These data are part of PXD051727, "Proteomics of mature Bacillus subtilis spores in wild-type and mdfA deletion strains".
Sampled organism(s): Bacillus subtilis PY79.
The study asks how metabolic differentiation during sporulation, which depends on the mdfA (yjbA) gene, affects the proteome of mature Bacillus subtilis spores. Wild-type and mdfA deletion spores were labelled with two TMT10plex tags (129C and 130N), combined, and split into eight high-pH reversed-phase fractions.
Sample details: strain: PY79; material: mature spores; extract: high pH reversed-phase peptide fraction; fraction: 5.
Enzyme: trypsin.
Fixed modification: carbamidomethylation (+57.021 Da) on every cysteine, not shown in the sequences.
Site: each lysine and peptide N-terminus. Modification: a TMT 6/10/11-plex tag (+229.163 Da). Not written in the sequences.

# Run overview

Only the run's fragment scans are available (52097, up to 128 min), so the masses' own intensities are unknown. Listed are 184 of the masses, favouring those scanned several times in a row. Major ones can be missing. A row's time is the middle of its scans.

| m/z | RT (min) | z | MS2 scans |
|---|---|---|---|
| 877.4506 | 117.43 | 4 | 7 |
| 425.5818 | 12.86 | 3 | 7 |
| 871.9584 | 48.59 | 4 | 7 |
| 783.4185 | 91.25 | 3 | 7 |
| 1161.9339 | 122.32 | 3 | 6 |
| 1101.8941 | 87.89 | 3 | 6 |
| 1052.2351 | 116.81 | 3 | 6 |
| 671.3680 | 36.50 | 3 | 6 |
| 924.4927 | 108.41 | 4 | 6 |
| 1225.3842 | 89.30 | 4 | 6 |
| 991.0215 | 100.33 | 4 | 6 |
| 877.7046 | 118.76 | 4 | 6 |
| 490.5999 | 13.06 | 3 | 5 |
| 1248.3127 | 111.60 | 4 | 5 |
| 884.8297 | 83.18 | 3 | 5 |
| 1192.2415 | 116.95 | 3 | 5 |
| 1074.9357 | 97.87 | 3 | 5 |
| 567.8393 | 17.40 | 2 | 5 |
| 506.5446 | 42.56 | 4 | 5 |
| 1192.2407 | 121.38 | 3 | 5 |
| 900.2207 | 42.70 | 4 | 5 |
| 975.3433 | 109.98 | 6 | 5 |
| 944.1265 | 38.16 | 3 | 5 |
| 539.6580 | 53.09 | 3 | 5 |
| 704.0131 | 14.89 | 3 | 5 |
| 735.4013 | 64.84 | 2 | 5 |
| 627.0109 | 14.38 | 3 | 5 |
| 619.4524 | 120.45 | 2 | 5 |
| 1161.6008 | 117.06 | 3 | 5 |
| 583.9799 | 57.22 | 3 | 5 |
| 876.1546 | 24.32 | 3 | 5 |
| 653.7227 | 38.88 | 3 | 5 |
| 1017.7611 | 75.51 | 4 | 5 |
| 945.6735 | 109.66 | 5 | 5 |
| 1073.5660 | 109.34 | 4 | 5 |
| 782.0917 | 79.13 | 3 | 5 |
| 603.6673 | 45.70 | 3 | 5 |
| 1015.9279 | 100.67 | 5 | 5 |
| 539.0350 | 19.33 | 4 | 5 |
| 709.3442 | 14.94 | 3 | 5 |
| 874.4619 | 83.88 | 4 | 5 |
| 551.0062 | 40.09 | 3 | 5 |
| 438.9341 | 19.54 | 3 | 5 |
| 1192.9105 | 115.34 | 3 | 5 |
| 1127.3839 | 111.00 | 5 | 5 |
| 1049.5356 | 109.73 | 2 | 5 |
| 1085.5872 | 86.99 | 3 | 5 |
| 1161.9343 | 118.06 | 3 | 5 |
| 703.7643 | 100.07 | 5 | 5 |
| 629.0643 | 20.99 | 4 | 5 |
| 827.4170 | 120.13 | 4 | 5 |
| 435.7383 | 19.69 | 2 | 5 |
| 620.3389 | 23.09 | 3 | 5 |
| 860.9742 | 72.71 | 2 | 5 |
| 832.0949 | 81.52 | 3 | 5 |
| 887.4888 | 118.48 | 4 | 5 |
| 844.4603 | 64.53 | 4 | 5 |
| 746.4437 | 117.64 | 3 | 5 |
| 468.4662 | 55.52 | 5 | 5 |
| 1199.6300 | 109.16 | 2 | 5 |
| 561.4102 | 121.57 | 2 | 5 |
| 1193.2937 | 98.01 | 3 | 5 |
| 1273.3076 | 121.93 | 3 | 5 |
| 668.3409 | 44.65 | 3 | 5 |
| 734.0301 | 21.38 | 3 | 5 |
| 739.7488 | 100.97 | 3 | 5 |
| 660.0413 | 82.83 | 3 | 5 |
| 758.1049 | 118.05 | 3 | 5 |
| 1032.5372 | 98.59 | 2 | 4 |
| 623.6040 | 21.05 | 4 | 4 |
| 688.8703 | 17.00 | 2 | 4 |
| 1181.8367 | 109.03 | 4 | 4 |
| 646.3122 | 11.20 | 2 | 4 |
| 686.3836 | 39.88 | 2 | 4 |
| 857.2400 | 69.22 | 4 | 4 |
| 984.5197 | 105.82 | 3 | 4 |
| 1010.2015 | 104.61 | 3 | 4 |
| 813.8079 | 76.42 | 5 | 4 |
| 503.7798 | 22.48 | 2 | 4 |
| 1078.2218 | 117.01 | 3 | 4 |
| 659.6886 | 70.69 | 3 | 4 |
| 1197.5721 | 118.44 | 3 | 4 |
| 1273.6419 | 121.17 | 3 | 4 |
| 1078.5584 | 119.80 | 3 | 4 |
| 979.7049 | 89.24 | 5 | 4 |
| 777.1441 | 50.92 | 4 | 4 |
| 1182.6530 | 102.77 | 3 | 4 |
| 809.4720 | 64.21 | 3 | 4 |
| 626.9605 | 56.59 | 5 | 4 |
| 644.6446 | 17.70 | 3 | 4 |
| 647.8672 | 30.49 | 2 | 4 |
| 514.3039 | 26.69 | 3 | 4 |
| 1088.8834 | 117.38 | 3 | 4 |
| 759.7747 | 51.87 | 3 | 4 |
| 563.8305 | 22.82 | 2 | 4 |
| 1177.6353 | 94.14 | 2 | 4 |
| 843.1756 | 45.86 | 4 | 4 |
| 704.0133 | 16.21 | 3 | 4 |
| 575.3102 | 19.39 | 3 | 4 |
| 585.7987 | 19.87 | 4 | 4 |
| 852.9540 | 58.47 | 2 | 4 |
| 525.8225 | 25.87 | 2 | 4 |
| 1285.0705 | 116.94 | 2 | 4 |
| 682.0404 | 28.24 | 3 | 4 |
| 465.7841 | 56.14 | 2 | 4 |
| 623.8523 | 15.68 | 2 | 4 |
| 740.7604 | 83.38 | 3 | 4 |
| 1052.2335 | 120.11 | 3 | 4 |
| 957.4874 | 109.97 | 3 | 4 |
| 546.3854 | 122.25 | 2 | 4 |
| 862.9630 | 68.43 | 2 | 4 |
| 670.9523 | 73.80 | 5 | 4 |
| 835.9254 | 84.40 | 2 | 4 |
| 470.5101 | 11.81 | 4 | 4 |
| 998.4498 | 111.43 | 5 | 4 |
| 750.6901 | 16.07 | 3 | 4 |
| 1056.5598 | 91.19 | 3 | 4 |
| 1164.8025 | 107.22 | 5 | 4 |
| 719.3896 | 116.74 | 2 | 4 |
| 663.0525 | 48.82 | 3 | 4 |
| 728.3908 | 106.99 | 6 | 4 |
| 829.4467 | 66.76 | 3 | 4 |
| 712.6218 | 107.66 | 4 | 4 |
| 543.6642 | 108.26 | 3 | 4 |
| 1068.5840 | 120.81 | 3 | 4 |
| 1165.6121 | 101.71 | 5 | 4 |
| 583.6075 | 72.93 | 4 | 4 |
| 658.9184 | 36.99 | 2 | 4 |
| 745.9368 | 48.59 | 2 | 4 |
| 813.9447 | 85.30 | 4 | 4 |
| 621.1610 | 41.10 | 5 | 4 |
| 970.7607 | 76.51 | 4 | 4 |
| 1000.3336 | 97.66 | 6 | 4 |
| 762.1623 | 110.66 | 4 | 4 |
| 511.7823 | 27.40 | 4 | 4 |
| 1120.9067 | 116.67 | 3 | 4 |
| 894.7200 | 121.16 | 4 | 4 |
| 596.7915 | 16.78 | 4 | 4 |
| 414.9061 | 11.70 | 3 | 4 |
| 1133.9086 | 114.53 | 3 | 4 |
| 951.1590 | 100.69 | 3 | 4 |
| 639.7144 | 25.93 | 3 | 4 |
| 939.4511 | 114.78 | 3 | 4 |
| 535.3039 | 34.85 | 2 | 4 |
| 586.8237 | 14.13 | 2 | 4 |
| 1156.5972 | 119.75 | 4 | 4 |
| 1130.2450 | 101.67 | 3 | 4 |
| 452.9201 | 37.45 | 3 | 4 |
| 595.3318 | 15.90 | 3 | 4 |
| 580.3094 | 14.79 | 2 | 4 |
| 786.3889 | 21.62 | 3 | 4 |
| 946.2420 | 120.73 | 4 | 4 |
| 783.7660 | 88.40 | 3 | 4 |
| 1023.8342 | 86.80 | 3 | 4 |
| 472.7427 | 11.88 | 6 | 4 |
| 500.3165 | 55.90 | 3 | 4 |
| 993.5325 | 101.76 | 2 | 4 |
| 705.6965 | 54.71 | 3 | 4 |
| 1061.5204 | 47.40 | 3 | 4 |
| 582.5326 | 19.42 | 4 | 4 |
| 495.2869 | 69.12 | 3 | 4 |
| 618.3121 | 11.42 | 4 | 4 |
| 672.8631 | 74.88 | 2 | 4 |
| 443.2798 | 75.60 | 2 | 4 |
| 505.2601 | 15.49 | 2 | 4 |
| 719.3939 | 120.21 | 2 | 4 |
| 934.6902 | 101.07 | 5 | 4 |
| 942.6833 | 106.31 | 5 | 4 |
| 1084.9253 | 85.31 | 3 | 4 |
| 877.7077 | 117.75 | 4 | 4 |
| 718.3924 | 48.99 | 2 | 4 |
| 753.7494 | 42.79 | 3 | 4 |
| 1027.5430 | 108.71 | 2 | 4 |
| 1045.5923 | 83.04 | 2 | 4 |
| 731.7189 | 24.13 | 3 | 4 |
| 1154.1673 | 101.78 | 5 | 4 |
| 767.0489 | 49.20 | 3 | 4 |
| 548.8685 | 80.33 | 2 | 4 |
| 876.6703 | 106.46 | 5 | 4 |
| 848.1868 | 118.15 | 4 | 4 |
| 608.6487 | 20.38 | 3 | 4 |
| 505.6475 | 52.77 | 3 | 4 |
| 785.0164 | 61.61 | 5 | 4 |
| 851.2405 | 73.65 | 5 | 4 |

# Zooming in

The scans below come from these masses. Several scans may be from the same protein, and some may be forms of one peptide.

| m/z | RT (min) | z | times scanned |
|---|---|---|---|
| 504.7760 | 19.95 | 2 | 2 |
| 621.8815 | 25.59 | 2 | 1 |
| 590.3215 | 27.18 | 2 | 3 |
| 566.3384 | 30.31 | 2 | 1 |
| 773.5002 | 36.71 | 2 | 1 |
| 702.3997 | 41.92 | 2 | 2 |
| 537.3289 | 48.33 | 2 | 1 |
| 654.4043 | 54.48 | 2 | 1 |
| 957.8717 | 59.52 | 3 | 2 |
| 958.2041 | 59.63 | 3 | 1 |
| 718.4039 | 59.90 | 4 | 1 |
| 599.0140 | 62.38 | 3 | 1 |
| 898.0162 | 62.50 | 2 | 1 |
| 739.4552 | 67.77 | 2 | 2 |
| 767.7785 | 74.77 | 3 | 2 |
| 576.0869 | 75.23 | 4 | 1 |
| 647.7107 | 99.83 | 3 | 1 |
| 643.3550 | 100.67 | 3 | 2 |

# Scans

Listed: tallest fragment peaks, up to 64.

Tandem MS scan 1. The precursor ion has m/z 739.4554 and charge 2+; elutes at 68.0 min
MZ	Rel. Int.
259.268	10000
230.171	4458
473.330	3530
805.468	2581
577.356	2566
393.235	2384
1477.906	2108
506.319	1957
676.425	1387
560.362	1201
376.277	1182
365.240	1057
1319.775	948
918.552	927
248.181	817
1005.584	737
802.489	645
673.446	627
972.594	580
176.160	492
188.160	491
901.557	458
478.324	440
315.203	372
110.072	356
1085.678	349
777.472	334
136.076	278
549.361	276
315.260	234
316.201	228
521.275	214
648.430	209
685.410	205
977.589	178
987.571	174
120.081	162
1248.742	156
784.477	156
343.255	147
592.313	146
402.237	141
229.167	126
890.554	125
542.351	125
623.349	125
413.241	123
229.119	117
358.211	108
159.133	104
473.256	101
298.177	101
Marked peaks: {"230.171": "whole tag", "473.330": "y2", "805.468": "b5", "577.356": "b3", "393.235": "b1", "1477.906": "parent", "506.319": "b2", "676.425": "b4", "560.362": "y3", "376.277": "y1", "365.240": "a1", "918.552": "b6", "1005.584": "b7", "802.489": "y5", "673.446": "y4", "972.594": "y7", "901.557": "y6", "478.324": "a2", "1085.678": "y8", "777.472": "a5", "136.076": "imm. Y", "549.361": "a3", "648.430": "a4", "977.589": "a7", "987.571": "b7-18", "784.477": "y5-18", "890.554": "a6", "542.351": "y3-18", "413.241": "internal LAVE", "229.119": "internal VE", "298.177": "internal LSP"}
Peptide: YLAVELSPK
Reliability: 0.99
From: Enoyl-[acyl-carrier-protein] reductase [NADPH] FabL (fabL, P71079)

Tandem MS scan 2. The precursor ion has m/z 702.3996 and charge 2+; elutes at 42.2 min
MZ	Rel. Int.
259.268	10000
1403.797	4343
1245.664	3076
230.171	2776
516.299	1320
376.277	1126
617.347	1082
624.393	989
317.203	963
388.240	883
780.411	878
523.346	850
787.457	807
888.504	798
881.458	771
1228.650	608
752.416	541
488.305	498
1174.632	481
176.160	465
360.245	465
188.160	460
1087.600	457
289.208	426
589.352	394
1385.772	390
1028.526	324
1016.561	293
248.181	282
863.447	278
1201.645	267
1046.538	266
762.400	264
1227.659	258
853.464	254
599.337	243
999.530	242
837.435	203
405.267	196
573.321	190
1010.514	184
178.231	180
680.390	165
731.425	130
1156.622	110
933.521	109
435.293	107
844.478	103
Marked peaks: {"1403.797": "parent", "230.171": "whole tag", "516.299": "b3", "376.277": "y1", "617.347": "b4", "624.393": "y3", "317.203": "b1", "388.240": "b2", "780.411": "b5", "523.346": "y2", "787.457": "y4", "888.504": "y5", "881.458": "b6", "752.416": "a5", "488.305": "a3", "360.245": "a2", "1087.600": "y7", "289.208": "a1", "589.352": "a4", "1028.526": "b7", "1016.561": "y6", "863.447": "b6-18", "762.400": "b5-18", "853.464": "a6", "599.337": "b4-18", "999.530": "y6-17", "1010.514": "b7-18"}
Peptide: SAQTYTFK
Reliability: 0.99
From: Dihydrolipoyl dehydrogenase (pdhD, P21880)

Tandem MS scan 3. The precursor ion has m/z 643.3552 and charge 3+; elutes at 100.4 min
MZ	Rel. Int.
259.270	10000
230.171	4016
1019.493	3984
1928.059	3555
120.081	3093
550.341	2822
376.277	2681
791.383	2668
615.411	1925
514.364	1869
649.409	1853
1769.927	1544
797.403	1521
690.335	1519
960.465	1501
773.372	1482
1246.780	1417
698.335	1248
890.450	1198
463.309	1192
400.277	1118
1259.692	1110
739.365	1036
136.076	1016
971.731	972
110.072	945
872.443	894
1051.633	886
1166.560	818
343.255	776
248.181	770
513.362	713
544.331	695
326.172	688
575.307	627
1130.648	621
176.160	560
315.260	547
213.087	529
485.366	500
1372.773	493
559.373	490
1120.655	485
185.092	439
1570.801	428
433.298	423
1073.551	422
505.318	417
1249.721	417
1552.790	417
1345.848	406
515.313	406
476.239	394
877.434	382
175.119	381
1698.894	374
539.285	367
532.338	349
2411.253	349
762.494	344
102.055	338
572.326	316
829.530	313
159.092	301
Marked peaks: {"230.171": "whole tag", "1019.493": "b7", "1928.059": "parent", "120.081": "imm. F", "550.341": "y3", "376.277": "y1", "791.383": "b5", "649.409": "y4", "690.335": "b4", "773.372": "b5-18", "890.450": "b6", "463.309": "y2", "872.443": "b6-18", "1166.560": "b8", "575.307": "b3", "1120.655": "y8-17", "1552.790": "b12", "476.239": "b2", "762.494": "y5", "102.055": "imm. E"}
Peptide: DMVDTVEFLVSSK
Reliability: 0.99
From: Enoyl-[acyl-carrier-protein] reductase [NADPH] FabL (fabL, P71079)

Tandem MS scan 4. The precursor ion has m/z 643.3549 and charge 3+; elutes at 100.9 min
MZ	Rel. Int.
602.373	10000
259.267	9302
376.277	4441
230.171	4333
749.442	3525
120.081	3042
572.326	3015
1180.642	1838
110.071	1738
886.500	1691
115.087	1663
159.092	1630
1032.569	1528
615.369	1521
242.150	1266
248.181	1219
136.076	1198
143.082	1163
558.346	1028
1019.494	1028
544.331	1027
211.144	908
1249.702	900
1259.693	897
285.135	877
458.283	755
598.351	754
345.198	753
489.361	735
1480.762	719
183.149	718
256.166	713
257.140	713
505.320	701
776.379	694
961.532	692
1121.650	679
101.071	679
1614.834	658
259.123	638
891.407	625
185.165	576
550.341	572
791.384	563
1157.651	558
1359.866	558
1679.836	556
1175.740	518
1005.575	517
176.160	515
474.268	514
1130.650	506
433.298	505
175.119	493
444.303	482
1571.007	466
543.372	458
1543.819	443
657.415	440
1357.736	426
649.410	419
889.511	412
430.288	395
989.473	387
The same precursor as scan 3 and at about the same time. The peaks in common include scan 3's b5, b7, y1, y3 and y4.
Marked peaks: {"376.277": "y1", "230.171": "whole tag", "120.081": "imm. F", "1019.494": "b7", "345.198": "b1", "550.341": "y3", "791.384": "b5", "649.410": "y4"}
Peptide: DMVDTVEFLVSSK
Reliability: 0.90
From: Enoyl-[acyl-carrier-protein] reductase [NADPH] FabL (fabL, P71079)

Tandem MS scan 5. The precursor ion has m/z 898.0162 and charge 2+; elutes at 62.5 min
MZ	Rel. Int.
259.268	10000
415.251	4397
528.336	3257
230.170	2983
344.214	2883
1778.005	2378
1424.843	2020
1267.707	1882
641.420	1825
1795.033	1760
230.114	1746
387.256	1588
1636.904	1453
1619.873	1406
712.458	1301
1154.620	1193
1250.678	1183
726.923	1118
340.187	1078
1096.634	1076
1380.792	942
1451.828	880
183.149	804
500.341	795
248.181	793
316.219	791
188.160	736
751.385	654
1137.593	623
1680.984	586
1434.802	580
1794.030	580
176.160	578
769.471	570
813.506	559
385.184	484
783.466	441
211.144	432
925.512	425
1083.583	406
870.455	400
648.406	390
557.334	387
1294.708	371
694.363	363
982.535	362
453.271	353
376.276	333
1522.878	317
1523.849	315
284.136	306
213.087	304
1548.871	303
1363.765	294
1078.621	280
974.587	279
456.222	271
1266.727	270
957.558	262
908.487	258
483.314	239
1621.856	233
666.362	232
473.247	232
Marked peaks: {"415.251": "b2", "528.336": "b3", "230.170": "whole tag", "344.214": "b1", "1267.707": "y12", "641.420": "b4", "1795.033": "parent", "230.114": "y2", "387.256": "a2", "712.458": "b5", "1154.620": "y11", "1250.678": "y12-17", "726.923": "b12(2+)", "340.187": "internal PIE", "1096.634": "b9-17", "1380.792": "y13", "1451.828": "y14", "183.149": "internal PI-28", "500.341": "a3", "316.219": "a1", "1137.593": "y11-17", "813.506": "b6", "783.466": "b13(2+)", "211.144": "internal PI", "925.512": "y8", "1083.583": "y10", "557.334": "b9(2+)", "982.535": "y9", "453.271": "internal PIEL", "213.087": "y2-17", "1363.765": "y13-17", "957.558": "b8", "908.487": "y8-17"}
Peptide: NAIIATGSRPIELPN
Reliability: 0.99
From: Dihydrolipoyl dehydrogenase (pdhD, P21880)

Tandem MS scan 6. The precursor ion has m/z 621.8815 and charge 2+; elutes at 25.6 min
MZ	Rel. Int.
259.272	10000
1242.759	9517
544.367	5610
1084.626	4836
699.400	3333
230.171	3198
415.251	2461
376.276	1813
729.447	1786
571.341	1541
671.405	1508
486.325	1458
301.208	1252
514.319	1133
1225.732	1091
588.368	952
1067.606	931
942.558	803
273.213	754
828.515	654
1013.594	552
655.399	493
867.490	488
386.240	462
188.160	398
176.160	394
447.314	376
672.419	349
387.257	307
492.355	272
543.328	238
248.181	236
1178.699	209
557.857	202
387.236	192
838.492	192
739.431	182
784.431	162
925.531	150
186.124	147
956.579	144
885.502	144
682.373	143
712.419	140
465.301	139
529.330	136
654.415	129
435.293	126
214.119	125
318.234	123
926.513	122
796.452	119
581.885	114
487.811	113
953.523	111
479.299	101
Marked peaks: {"1242.759": "parent", "544.367": "y3", "699.400": "b5", "230.171": "whole tag", "415.251": "b2", "376.276": "y1", "729.447": "y5", "571.341": "b4", "671.405": "a5", "486.325": "a3", "301.208": "b1", "514.319": "b3", "942.558": "y7", "273.213": "a1", "828.515": "y6", "655.399": "y4-17", "867.490": "b7", "447.314": "y2", "672.419": "y4", "387.257": "a2", "925.531": "y7-17", "186.124": "internal NV-28", "682.373": "b5-17", "712.419": "y5-17", "654.415": "y4-18", "214.119": "internal NV", "796.452": "b6"}
Peptide: ANVGQPAK
Reliability: 0.99
From: Enoyl-[acyl-carrier-protein] reductase [NADPH] FabL (fabL, P71079)

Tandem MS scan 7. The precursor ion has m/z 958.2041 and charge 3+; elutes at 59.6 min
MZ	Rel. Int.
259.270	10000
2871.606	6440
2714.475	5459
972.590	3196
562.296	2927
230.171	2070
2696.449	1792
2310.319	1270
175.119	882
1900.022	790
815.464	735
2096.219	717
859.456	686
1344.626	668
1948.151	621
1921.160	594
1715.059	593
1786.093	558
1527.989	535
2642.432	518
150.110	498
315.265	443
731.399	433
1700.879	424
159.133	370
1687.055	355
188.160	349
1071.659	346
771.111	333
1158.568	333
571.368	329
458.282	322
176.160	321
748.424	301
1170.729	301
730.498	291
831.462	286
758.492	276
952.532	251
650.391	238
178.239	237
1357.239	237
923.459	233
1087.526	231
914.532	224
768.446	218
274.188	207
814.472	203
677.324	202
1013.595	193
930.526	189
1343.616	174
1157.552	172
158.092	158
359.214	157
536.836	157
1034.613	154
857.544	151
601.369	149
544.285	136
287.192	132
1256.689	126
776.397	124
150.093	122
Marked peaks: {"972.590": "b5", "562.296": "y5", "230.171": "whole tag", "175.119": "y1", "1344.626": "y12+i", "1948.151": "b12", "1527.989": "b8", "1700.879": "y13", "1071.659": "b6", "1170.729": "b7", "730.498": "a3", "758.492": "b3", "923.459": "y8", "274.188": "y2", "677.324": "y6", "1343.616": "y12", "1157.552": "y10", "158.092": "y1-17", "544.285": "y5-18", "287.192": "b1", "776.397": "y7"}
Peptide: GNKVDVVKGEAYFVDSNSVR at M+2
Reliability: 0.99
From: Dihydrolipoyl dehydrogenase (pdhD, P21880)

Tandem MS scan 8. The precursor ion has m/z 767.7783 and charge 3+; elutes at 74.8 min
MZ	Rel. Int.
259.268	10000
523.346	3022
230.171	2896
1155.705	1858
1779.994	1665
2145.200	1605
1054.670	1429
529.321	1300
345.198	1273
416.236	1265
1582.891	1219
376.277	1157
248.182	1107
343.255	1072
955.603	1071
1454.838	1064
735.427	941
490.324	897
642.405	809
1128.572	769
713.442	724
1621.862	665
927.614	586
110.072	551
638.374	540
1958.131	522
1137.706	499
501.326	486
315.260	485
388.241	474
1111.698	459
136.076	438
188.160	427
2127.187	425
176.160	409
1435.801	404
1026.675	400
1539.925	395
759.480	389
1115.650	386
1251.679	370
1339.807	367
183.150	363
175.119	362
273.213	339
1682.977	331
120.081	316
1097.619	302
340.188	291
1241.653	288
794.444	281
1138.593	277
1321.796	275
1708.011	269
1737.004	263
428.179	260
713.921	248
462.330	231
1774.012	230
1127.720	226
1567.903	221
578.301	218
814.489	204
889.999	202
Marked peaks: {"523.346": "y2", "230.171": "whole tag", "529.321": "b3", "345.198": "b1", "416.236": "b2", "376.277": "y1", "735.427": "y4", "642.405": "b4", "713.442": "b5", "638.374": "y3", "501.326": "a3", "388.241": "a2", "120.081": "imm. F", "1097.619": "b9-17", "340.188": "internal PIE", "814.489": "b6", "889.999": "b15(2+)"}
Peptide: N(deam)AIIATGSRPIELPN(deam)FK
Reliability: 0.99
From: Dihydrolipoyl dehydrogenase (pdhD, P21880)

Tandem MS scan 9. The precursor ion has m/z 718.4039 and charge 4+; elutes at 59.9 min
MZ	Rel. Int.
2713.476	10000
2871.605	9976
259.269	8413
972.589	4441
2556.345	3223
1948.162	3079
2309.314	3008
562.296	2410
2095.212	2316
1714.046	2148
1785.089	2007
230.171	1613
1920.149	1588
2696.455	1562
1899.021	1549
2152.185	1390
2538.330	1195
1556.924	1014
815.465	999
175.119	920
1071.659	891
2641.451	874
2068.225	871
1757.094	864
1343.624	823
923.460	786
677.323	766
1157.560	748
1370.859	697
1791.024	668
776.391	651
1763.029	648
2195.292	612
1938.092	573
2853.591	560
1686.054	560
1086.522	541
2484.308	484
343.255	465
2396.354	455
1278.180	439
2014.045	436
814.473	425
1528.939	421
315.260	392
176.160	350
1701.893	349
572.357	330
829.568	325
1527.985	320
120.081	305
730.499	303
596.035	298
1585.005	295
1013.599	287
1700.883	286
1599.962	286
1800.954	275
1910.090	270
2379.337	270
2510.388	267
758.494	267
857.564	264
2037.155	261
Marked peaks: {"972.589": "b5", "1948.162": "b12", "2309.314": "b15", "562.296": "y5", "2095.212": "b13", "1714.046": "b10", "1785.089": "b11", "230.171": "whole tag", "1920.149": "a12", "1899.021": "y15", "175.119": "y1", "1071.659": "b6", "1757.094": "a11", "1343.624": "y12", "923.460": "y8", "677.323": "y6", "1157.560": "y10", "776.391": "y7", "1686.054": "a10", "1086.522": "y9", "2396.354": "b16", "2014.045": "y16", "1701.893": "y13+i", "572.357": "internal KVD", "829.568": "a4", "1527.985": "b8", "120.081": "imm. F", "730.499": "a3", "1585.005": "b9", "1700.883": "y13", "2379.337": "b16-17", "2510.388": "b17", "758.494": "b3", "857.564": "b4"}
Peptide: GNKVDVVKGEAYFVDSNSVR
Reliability: 0.99
From: Dihydrolipoyl dehydrogenase (pdhD, P21880)

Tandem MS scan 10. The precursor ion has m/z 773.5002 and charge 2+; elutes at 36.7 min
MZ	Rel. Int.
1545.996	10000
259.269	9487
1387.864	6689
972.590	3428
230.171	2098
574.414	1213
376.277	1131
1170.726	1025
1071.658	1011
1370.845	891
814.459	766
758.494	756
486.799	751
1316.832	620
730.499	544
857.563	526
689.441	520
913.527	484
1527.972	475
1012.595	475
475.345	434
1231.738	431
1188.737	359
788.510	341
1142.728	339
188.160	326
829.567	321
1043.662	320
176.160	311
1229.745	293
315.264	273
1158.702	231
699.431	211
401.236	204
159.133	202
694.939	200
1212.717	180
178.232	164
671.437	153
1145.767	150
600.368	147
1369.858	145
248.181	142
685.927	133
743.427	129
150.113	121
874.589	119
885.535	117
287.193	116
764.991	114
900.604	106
Against scan 9, the neutral mass is about 1324.60 Da lighter. Recurring here: scan 9's b3, b4, b5 and b6. Moved by the same mass: scan 9's y13 to 376.277 (y1 here), y15 to 574.414 (y3 here), y16 to 689.441 (y4 here).
Marked peaks: {"1545.996": "parent", "972.590": "b5", "230.171": "whole tag", "574.414": "y3", "376.277": "y1", "1170.726": "b7", "1071.658": "b6", "758.494": "b3", "486.799": "b5(2+)", "730.499": "a3", "857.563": "b4", "689.441": "y4", "475.345": "y2", "788.510": "y5", "1142.728": "a7", "829.567": "a4", "1043.662": "a6", "401.236": "b2", "671.437": "y4-18", "1145.767": "y6", "287.193": "b1", "764.991": "parent-17(2+)"}
Peptide: GNKVDVVK
Reliability: 0.99
From: Dihydrolipoyl dehydrogenase (pdhD, P21880)

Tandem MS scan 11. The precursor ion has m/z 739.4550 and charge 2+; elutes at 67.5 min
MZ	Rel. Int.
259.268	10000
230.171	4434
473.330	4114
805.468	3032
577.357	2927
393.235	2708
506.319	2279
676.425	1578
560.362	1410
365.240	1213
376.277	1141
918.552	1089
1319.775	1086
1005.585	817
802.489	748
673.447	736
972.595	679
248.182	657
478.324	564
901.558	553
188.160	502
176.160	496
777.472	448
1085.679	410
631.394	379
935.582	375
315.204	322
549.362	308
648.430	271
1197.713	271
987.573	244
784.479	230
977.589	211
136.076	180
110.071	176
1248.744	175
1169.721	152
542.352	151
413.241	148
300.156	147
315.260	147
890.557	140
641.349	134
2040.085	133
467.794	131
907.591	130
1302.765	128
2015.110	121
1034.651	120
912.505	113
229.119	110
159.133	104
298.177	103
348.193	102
Same precursor as scan 1. The peaks in common include that scan's y1, y2, y3, y4, y5, y6, y7 and y8.
Marked peaks: {"230.171": "whole tag", "473.330": "y2", "805.468": "b5", "577.357": "b3", "393.235": "b1", "506.319": "b2", "676.425": "b4", "560.362": "y3", "365.240": "a1", "376.277": "y1", "918.552": "b6", "1005.585": "b7", "802.489": "y5", "673.447": "y4", "972.595": "y7", "478.324": "a2", "901.558": "y6", "777.472": "a5", "1085.679": "y8", "549.362": "a3", "648.430": "a4", "987.573": "b7-18", "784.479": "y5-18", "977.589": "a7", "136.076": "imm. Y", "542.352": "y3-18", "413.241": "internal LAVE", "300.156": "internal AVE", "890.557": "a6", "229.119": "internal VE", "298.177": "internal LSP"}
Peptide: YLAVELSPK
Reliability: 0.99
From: Enoyl-[acyl-carrier-protein] reductase [NADPH] FabL (fabL, P71079)

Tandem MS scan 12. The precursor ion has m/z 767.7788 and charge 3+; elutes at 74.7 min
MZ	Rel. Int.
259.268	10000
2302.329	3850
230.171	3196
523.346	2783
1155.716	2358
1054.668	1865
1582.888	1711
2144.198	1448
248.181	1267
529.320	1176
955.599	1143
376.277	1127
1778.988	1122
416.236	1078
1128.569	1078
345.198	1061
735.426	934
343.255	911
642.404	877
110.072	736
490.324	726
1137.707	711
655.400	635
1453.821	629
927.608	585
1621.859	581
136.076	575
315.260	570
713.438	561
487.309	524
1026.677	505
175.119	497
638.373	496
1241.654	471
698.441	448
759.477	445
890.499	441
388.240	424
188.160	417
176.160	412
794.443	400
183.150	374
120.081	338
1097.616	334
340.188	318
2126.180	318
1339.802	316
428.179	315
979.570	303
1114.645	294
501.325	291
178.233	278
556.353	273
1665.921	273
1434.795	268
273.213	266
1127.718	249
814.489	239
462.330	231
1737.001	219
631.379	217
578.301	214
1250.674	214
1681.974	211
Same precursor as scan 8 and at about the same time. The peaks in common include that scan's b3, b4, b5, b6, y1, y2, y3 and y4.
Marked peaks: {"230.171": "whole tag", "523.346": "y2", "529.320": "b3", "376.277": "y1", "1778.988": "b15", "416.236": "b2", "345.198": "b1", "735.426": "y4", "642.404": "b4", "1453.821": "b12", "713.438": "b5", "638.373": "y3", "388.240": "a2", "120.081": "imm. F", "1097.616": "b9-17", "340.188": "internal PIE", "1114.645": "b9", "501.325": "a3", "814.489": "b6"}
Peptide: N(deam)AIIATGSRPIELPN(deam)FK
Reliability: 0.99
From: Dihydrolipoyl dehydrogenase (pdhD, P21880)

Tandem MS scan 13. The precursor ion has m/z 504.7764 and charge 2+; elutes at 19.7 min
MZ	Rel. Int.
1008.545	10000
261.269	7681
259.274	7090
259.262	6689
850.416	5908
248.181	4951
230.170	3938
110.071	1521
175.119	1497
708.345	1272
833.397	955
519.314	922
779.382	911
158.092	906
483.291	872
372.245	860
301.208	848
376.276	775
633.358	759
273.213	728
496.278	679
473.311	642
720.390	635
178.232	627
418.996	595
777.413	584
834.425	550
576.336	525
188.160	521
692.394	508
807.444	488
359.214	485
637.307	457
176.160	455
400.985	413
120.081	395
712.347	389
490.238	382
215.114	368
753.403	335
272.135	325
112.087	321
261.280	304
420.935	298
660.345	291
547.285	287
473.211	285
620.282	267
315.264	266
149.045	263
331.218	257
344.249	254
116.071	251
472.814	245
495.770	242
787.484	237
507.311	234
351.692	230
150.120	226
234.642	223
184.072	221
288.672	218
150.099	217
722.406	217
Marked peaks: {"1008.545": "parent", "230.170": "whole tag", "175.119": "y1", "708.345": "y8", "519.314": "b3", "158.092": "y1-17", "372.245": "b2", "301.208": "b1", "633.358": "b5", "273.213": "a1", "720.390": "b6", "777.413": "b7", "834.425": "b8", "576.336": "b4", "692.394": "a6", "637.307": "y7", "120.081": "imm. F", "490.238": "y6", "215.114": "y2-17", "272.135": "y3-17", "112.087": "imm. R-17", "473.211": "y6-17", "620.282": "y7-17", "344.249": "a2", "495.770": "parent-18(2+)"}
Peptide: AAFGGSGGR
Reliability: 0.99
From: Keratin, type II cytoskeletal 2 epidermal (KRT2, P35908, Homo sapiens) (or a close relative), a common contaminant

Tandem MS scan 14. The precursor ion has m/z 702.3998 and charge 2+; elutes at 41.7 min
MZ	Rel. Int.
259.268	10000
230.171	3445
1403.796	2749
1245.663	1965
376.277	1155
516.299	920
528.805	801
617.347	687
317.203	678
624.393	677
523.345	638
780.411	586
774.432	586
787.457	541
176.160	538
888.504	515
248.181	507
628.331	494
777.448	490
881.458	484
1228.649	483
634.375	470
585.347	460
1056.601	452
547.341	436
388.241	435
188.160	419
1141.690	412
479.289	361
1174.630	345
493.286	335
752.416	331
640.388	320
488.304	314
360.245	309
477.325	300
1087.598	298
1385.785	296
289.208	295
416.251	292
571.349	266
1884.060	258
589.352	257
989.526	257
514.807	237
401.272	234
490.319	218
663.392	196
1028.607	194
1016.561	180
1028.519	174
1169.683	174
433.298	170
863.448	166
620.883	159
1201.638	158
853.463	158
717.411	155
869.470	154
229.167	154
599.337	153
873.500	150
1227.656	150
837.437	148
Same precursor as scan 2. The peaks in common include that scan's b7, y1, y2, y3, y4, y5, y6 and y7.
Marked peaks: {"230.171": "whole tag", "1403.796": "parent", "376.277": "y1", "516.299": "b3", "617.347": "b4", "317.203": "b1", "624.393": "y3", "523.345": "y2", "780.411": "b5", "787.457": "y4", "888.504": "y5", "881.458": "b6", "388.241": "b2", "752.416": "a5", "488.304": "a3", "360.245": "a2", "1087.598": "y7", "289.208": "a1", "589.352": "a4", "1016.561": "y6", "1028.519": "b7", "863.448": "b6-18", "853.463": "a6", "599.337": "b4-18"}
Peptide: SAQTYTFK
Reliability: 0.99
From: Dihydrolipoyl dehydrogenase (pdhD, P21880)

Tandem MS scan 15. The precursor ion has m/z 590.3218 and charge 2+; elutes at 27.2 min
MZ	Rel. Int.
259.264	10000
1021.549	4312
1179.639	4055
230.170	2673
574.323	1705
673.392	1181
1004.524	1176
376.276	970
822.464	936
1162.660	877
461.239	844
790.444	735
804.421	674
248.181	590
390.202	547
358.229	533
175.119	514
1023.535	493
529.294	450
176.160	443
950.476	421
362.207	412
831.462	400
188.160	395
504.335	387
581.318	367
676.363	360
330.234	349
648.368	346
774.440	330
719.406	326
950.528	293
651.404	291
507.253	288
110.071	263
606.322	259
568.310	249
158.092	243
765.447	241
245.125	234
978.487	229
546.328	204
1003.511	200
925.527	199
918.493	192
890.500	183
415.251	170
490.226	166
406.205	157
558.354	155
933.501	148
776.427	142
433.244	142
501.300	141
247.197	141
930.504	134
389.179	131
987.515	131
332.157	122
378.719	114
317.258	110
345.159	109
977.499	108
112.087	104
Marked peaks: {"1179.639": "parent", "230.170": "whole tag", "574.323": "b3", "673.392": "b4", "461.239": "b2", "790.444": "y8", "390.202": "b1", "175.119": "y1", "362.207": "a1", "831.462": "b6", "581.318": "parent-18(2+)", "774.440": "b5", "719.406": "y7", "507.253": "y5", "606.322": "y6", "158.092": "y1-17", "245.125": "y2-17", "546.328": "a3", "918.493": "b7", "890.500": "a7", "490.226": "y5-17", "406.205": "y4", "433.244": "a2", "389.179": "y4-17", "987.515": "b8-18", "332.157": "y3-17", "112.087": "imm. R-17"}
Peptide: CALVTGSSR
Reliability: 0.99
From: Enoyl-[acyl-carrier-protein] reductase [NADPH] FabL (fabL, P71079)

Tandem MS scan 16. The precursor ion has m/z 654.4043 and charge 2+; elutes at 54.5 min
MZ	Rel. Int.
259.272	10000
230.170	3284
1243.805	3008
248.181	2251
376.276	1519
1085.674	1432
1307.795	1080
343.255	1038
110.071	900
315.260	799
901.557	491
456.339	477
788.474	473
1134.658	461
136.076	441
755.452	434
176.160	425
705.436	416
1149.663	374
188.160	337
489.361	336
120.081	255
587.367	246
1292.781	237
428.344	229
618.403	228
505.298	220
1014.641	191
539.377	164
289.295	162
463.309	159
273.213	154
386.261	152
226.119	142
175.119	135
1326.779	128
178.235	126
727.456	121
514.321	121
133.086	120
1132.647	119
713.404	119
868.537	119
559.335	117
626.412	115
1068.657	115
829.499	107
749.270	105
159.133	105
Marked peaks: {"230.170": "whole tag", "376.276": "y1", "1307.795": "parent", "343.255": "b1", "315.260": "a1", "901.557": "y6-64", "456.339": "b2", "788.474": "y5-64", "755.452": "b5-64", "705.436": "y4", "489.361": "y2", "428.344": "a2", "618.403": "y3", "539.377": "b3-64", "868.537": "b6-64", "626.412": "b4-64"}
Peptide: LLM(ox)SEIK
Reliability: 0.90
From: Uncharacterized protein YxiF (yxiF, P42298)

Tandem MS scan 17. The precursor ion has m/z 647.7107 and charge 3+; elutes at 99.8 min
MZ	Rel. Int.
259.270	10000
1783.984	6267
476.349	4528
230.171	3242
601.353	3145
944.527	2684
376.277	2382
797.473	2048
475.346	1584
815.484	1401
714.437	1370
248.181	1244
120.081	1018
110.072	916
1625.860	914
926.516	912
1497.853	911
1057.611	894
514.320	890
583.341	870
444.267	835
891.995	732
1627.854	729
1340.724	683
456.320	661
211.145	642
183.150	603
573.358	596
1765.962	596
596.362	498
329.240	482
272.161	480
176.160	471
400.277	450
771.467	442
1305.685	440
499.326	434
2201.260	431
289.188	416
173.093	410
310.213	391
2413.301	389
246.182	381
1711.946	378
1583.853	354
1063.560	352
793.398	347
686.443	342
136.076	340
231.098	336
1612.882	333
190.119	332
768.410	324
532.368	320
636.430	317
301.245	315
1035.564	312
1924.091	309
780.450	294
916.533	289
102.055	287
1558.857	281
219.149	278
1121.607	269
Marked peaks: -
Peptide: unidentified

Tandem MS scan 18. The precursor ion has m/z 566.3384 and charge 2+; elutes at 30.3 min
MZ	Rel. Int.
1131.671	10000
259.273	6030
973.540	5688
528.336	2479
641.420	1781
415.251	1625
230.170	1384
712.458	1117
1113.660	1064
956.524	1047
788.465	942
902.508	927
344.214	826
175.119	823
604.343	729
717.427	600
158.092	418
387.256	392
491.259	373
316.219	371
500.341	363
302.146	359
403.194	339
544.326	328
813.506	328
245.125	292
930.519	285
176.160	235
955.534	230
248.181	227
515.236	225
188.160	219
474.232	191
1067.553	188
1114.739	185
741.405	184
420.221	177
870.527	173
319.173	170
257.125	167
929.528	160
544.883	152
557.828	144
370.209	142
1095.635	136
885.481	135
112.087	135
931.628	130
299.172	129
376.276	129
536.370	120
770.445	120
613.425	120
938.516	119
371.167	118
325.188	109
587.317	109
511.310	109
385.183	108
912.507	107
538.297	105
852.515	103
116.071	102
Compared with scan 5, the neutral mass is about 663.36 Da lighter. Shared peaks include that scan's b1, b2, b3, b4, b5 and b6. Shifted by that mass: that scan's y9 to 319.173 (y3 here), y10 to 420.221 (y4 here), y11 to 491.259 (y5 here), y12 to 604.343 (y6 here), y13 to 717.427 (y7 here).
Marked peaks: {"1131.671": "parent", "528.336": "b3", "641.420": "b4", "415.251": "b2", "230.170": "whole tag", "712.458": "b5", "788.465": "y8", "344.214": "b1", "175.119": "y1", "604.343": "y6", "717.427": "y7", "158.092": "y1-17", "387.256": "a2", "491.259": "y5", "316.219": "a1", "500.341": "a3", "302.146": "y3-17", "403.194": "y4-17", "813.506": "b6", "245.125": "y2-17", "474.232": "y5-17", "420.221": "y4", "870.527": "b7", "319.173": "y3", "557.828": "parent-17(2+)", "112.087": "imm. R-17", "613.425": "a4", "587.317": "y6-17", "511.310": "b3-17", "852.515": "b7-18"}
Peptide: NAIIATGSR
Reliability: 0.99
From: Dihydrolipoyl dehydrogenase (pdhD, P21880)

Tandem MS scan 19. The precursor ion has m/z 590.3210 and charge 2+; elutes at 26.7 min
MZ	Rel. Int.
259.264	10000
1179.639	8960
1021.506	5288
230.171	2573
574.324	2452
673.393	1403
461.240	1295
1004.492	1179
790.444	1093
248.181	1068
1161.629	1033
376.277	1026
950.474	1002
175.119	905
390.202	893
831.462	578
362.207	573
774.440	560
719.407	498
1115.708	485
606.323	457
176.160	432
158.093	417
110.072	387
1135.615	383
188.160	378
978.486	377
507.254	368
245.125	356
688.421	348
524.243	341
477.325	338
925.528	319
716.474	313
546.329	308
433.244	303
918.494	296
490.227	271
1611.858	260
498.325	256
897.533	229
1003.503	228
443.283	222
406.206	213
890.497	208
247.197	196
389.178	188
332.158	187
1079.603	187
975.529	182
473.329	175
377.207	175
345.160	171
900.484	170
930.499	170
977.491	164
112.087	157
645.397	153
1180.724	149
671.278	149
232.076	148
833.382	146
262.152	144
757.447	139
The same precursor as scan 15. Recurring here: scan 15's b6, b7, y1, y4, y5, y6, y7 and y8.
Marked peaks: {"1179.639": "parent", "230.171": "whole tag", "574.324": "b3", "673.393": "b4", "461.240": "b2", "790.444": "y8", "175.119": "y1", "390.202": "b1", "831.462": "b6", "362.207": "a1", "774.440": "b5", "719.407": "y7", "606.323": "y6", "158.093": "y1-17", "507.254": "y5", "245.125": "y2-17", "546.329": "a3", "433.244": "a2", "918.494": "b7", "490.227": "y5-17", "406.206": "y4", "890.497": "a7", "389.178": "y4-17", "332.158": "y3-17", "900.484": "b7-18", "112.087": "imm. R-17", "645.397": "a4", "262.152": "y2"}
Peptide: CALVTGSSR
Reliability: 0.99
From: Enoyl-[acyl-carrier-protein] reductase [NADPH] FabL (fabL, P71079)

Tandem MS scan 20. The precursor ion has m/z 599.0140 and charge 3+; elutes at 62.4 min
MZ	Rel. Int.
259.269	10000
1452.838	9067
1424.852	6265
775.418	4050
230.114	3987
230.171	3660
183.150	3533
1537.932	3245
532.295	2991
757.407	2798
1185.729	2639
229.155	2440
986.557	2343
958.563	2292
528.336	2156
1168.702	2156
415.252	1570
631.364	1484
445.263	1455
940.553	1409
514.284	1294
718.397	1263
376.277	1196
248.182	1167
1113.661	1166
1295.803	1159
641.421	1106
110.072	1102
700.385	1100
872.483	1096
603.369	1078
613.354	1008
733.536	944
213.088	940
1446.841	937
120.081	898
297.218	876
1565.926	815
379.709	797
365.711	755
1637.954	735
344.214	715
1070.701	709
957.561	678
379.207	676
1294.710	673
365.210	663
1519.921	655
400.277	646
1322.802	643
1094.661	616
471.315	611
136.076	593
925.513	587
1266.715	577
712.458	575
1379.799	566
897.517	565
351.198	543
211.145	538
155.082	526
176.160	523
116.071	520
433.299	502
Same neutral mass as scan 5, at another charge and at about the same time. Shared peaks include scan 5's b1, b2, b3, b4, b5, b8, y2 and y8.
Marked peaks: {"1452.838": "b12", "1424.852": "a12", "230.114": "y2", "230.171": "whole tag", "1537.932": "a13", "528.336": "b3", "415.252": "b2", "1113.661": "b9", "641.421": "b4", "213.088": "y2-17", "1565.926": "b13", "344.214": "b1", "957.561": "b8", "925.513": "y8", "712.458": "b5"}
Peptide: NAIIATGSRPIELPN
Reliability: 0.99
From: Dihydrolipoyl dehydrogenase (pdhD, P21880)

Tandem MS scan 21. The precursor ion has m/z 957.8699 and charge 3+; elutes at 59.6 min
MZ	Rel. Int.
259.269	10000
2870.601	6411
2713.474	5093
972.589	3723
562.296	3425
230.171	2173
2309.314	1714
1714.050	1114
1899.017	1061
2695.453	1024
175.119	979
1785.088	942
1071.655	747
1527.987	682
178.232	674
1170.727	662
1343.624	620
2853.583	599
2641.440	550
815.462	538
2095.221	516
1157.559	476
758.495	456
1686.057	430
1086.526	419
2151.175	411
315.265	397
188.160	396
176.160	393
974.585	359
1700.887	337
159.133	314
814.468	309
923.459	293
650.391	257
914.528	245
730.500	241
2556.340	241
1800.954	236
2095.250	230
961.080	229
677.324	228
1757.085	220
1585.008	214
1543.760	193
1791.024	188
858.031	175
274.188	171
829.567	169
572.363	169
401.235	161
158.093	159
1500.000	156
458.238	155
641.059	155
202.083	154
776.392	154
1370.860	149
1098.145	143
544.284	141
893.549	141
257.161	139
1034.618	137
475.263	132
Marked peaks: {"2870.601": "parent", "972.589": "b5", "562.296": "y5", "230.171": "whole tag", "2309.314": "b15", "1714.050": "b10", "1899.017": "y15", "175.119": "y1", "1785.088": "b11", "1071.655": "b6", "1527.987": "b8", "1170.727": "b7", "1343.624": "y12", "2095.221": "b13", "1157.559": "y10", "758.495": "b3", "1686.057": "a10", "1086.526": "y9", "974.585": "b12(2+)", "1700.887": "y13", "923.459": "y8", "730.500": "a3", "677.324": "y6", "1757.085": "a11", "1585.008": "b9", "274.188": "y2", "572.363": "internal KVD", "401.235": "b2", "158.093": "y1-17", "1500.000": "a8", "458.238": "y4-17", "776.392": "y7", "544.284": "y5-18", "257.161": "y2-17", "475.263": "y4"}
Peptide: GNKVDVVKGEAYFVDSNSVR at M+1
Reliability: 0.99
From: Dihydrolipoyl dehydrogenase (pdhD, P21880)

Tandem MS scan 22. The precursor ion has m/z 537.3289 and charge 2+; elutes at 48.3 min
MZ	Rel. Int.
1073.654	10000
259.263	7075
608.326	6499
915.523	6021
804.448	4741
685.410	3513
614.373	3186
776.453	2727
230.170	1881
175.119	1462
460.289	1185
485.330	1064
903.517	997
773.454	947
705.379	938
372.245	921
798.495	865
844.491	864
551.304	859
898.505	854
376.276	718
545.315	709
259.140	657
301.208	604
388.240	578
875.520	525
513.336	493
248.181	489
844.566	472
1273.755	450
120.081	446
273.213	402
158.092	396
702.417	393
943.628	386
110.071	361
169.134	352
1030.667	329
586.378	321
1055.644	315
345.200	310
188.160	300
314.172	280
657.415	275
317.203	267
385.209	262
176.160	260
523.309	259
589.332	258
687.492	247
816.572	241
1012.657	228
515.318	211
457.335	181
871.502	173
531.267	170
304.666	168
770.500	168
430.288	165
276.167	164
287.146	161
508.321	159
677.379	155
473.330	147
Marked peaks: {"1073.654": "parent", "685.410": "b5", "614.373": "b4", "230.170": "whole tag", "175.119": "y1", "460.289": "y4", "485.330": "b3", "773.454": "y7", "372.245": "b2", "798.495": "b6", "259.140": "y2-17", "301.208": "b1", "273.213": "a1", "158.092": "y1-17", "702.417": "y6", "586.378": "a4", "314.172": "internal ALE", "657.415": "a5", "385.209": "internal ALEA", "589.332": "y5", "457.335": "a3", "770.500": "a6", "276.167": "y2"}
Peptide: AALEALTR
Reliability: 0.99
From: Enoyl-[acyl-carrier-protein] reductase [NADPH] FabL (fabL, P71079)

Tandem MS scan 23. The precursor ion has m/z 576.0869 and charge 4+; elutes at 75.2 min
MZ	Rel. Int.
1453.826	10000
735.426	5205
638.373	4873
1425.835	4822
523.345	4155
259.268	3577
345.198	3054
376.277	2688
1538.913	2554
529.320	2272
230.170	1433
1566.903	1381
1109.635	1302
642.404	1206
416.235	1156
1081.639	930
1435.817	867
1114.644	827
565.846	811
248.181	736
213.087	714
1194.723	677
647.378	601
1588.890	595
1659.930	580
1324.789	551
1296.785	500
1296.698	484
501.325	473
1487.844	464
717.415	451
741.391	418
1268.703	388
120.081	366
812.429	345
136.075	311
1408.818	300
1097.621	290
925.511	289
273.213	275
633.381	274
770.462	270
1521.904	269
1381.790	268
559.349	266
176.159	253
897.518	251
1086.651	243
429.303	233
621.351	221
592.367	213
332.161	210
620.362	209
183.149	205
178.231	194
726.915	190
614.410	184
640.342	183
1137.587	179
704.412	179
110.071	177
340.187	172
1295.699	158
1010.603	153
Same neutral mass as scan 12, in a different charge state and at about the same time. Shared peaks include scan 12's b3, b4, b9, b12, y1, y2, y3 and y4.
Marked peaks: {"1453.826": "b12", "735.426": "y4", "638.373": "y3", "1425.835": "a12", "523.345": "y2", "345.198": "b1", "376.277": "y1", "1538.913": "a13", "529.320": "b3", "230.170": "whole tag", "1566.903": "b13", "642.404": "b4", "416.235": "b2", "1435.817": "b12-18", "1114.644": "b9", "213.087": "internal PN(deam)", "1588.890": "y12", "1659.930": "y13", "1324.789": "b11", "1296.785": "a11", "501.325": "a3", "1487.844": "y11", "717.415": "y4-18", "120.081": "imm. F", "1097.621": "b9-17", "1086.651": "a9", "621.351": "y3-17", "620.362": "y3-18", "614.410": "a4", "340.187": "internal PIE"}
Peptide: N(deam)AIIATGSRPIELPN(deam)FK
Reliability: 0.99
From: Dihydrolipoyl dehydrogenase (pdhD, P21880)

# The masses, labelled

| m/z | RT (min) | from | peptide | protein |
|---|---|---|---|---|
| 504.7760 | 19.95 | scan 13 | AAFGGSGGR | KRT2 of Homo sapiens (or a close relative), a contaminant |
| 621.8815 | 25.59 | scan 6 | ANVGQPAK | fabL |
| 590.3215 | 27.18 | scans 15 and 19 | CALVTGSSR | fabL |
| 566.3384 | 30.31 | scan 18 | NAIIATGSR | pdhD |
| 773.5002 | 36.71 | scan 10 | GNKVDVVK | pdhD |
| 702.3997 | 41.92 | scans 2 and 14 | SAQTYTFK | pdhD |
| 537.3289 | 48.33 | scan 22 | AALEALTR | fabL |
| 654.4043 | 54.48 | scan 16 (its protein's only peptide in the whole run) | LLM(ox)SEIK | yxiF (rests on one peptide) |
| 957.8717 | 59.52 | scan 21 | GNKVDVVKGEAYFVDSNSVR at M+1 | pdhD |
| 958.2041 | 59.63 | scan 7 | GNKVDVVKGEAYFVDSNSVR at M+2 | pdhD |
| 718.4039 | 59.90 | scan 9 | GNKVDVVKGEAYFVDSNSVR | pdhD |
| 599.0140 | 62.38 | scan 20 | NAIIATGSRPIELPN | pdhD |
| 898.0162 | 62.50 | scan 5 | NAIIATGSRPIELPN | pdhD |
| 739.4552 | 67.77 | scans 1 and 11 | YLAVELSPK | fabL |
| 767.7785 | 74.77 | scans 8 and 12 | N(deam)AIIATGSRPIELPN(deam)FK | pdhD |
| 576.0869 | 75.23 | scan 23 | N(deam)AIIATGSRPIELPN(deam)FK | pdhD |
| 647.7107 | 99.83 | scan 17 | no label | - |
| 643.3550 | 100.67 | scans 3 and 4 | DMVDTVEFLVSSK | fabL |

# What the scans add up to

- Scans 1, 3, 4, 6, 11, 15, 19 and 22: 5 peptides of Enoyl-[acyl-carrier-protein] reductase [NADPH] FabL (fabL, P71079). These scans cover residues 6-14, 61-68, 159-175 and 219-231 of its 250 residues.
- Scans 2, 5, 7, 8, 9, 10, 12, 14, 18, 20, 21 and 23: 6 peptides of Dihydrolipoyl dehydrogenase (pdhD, P21880). These scans cover residues 109-128 and 134-158 of its 470 residues.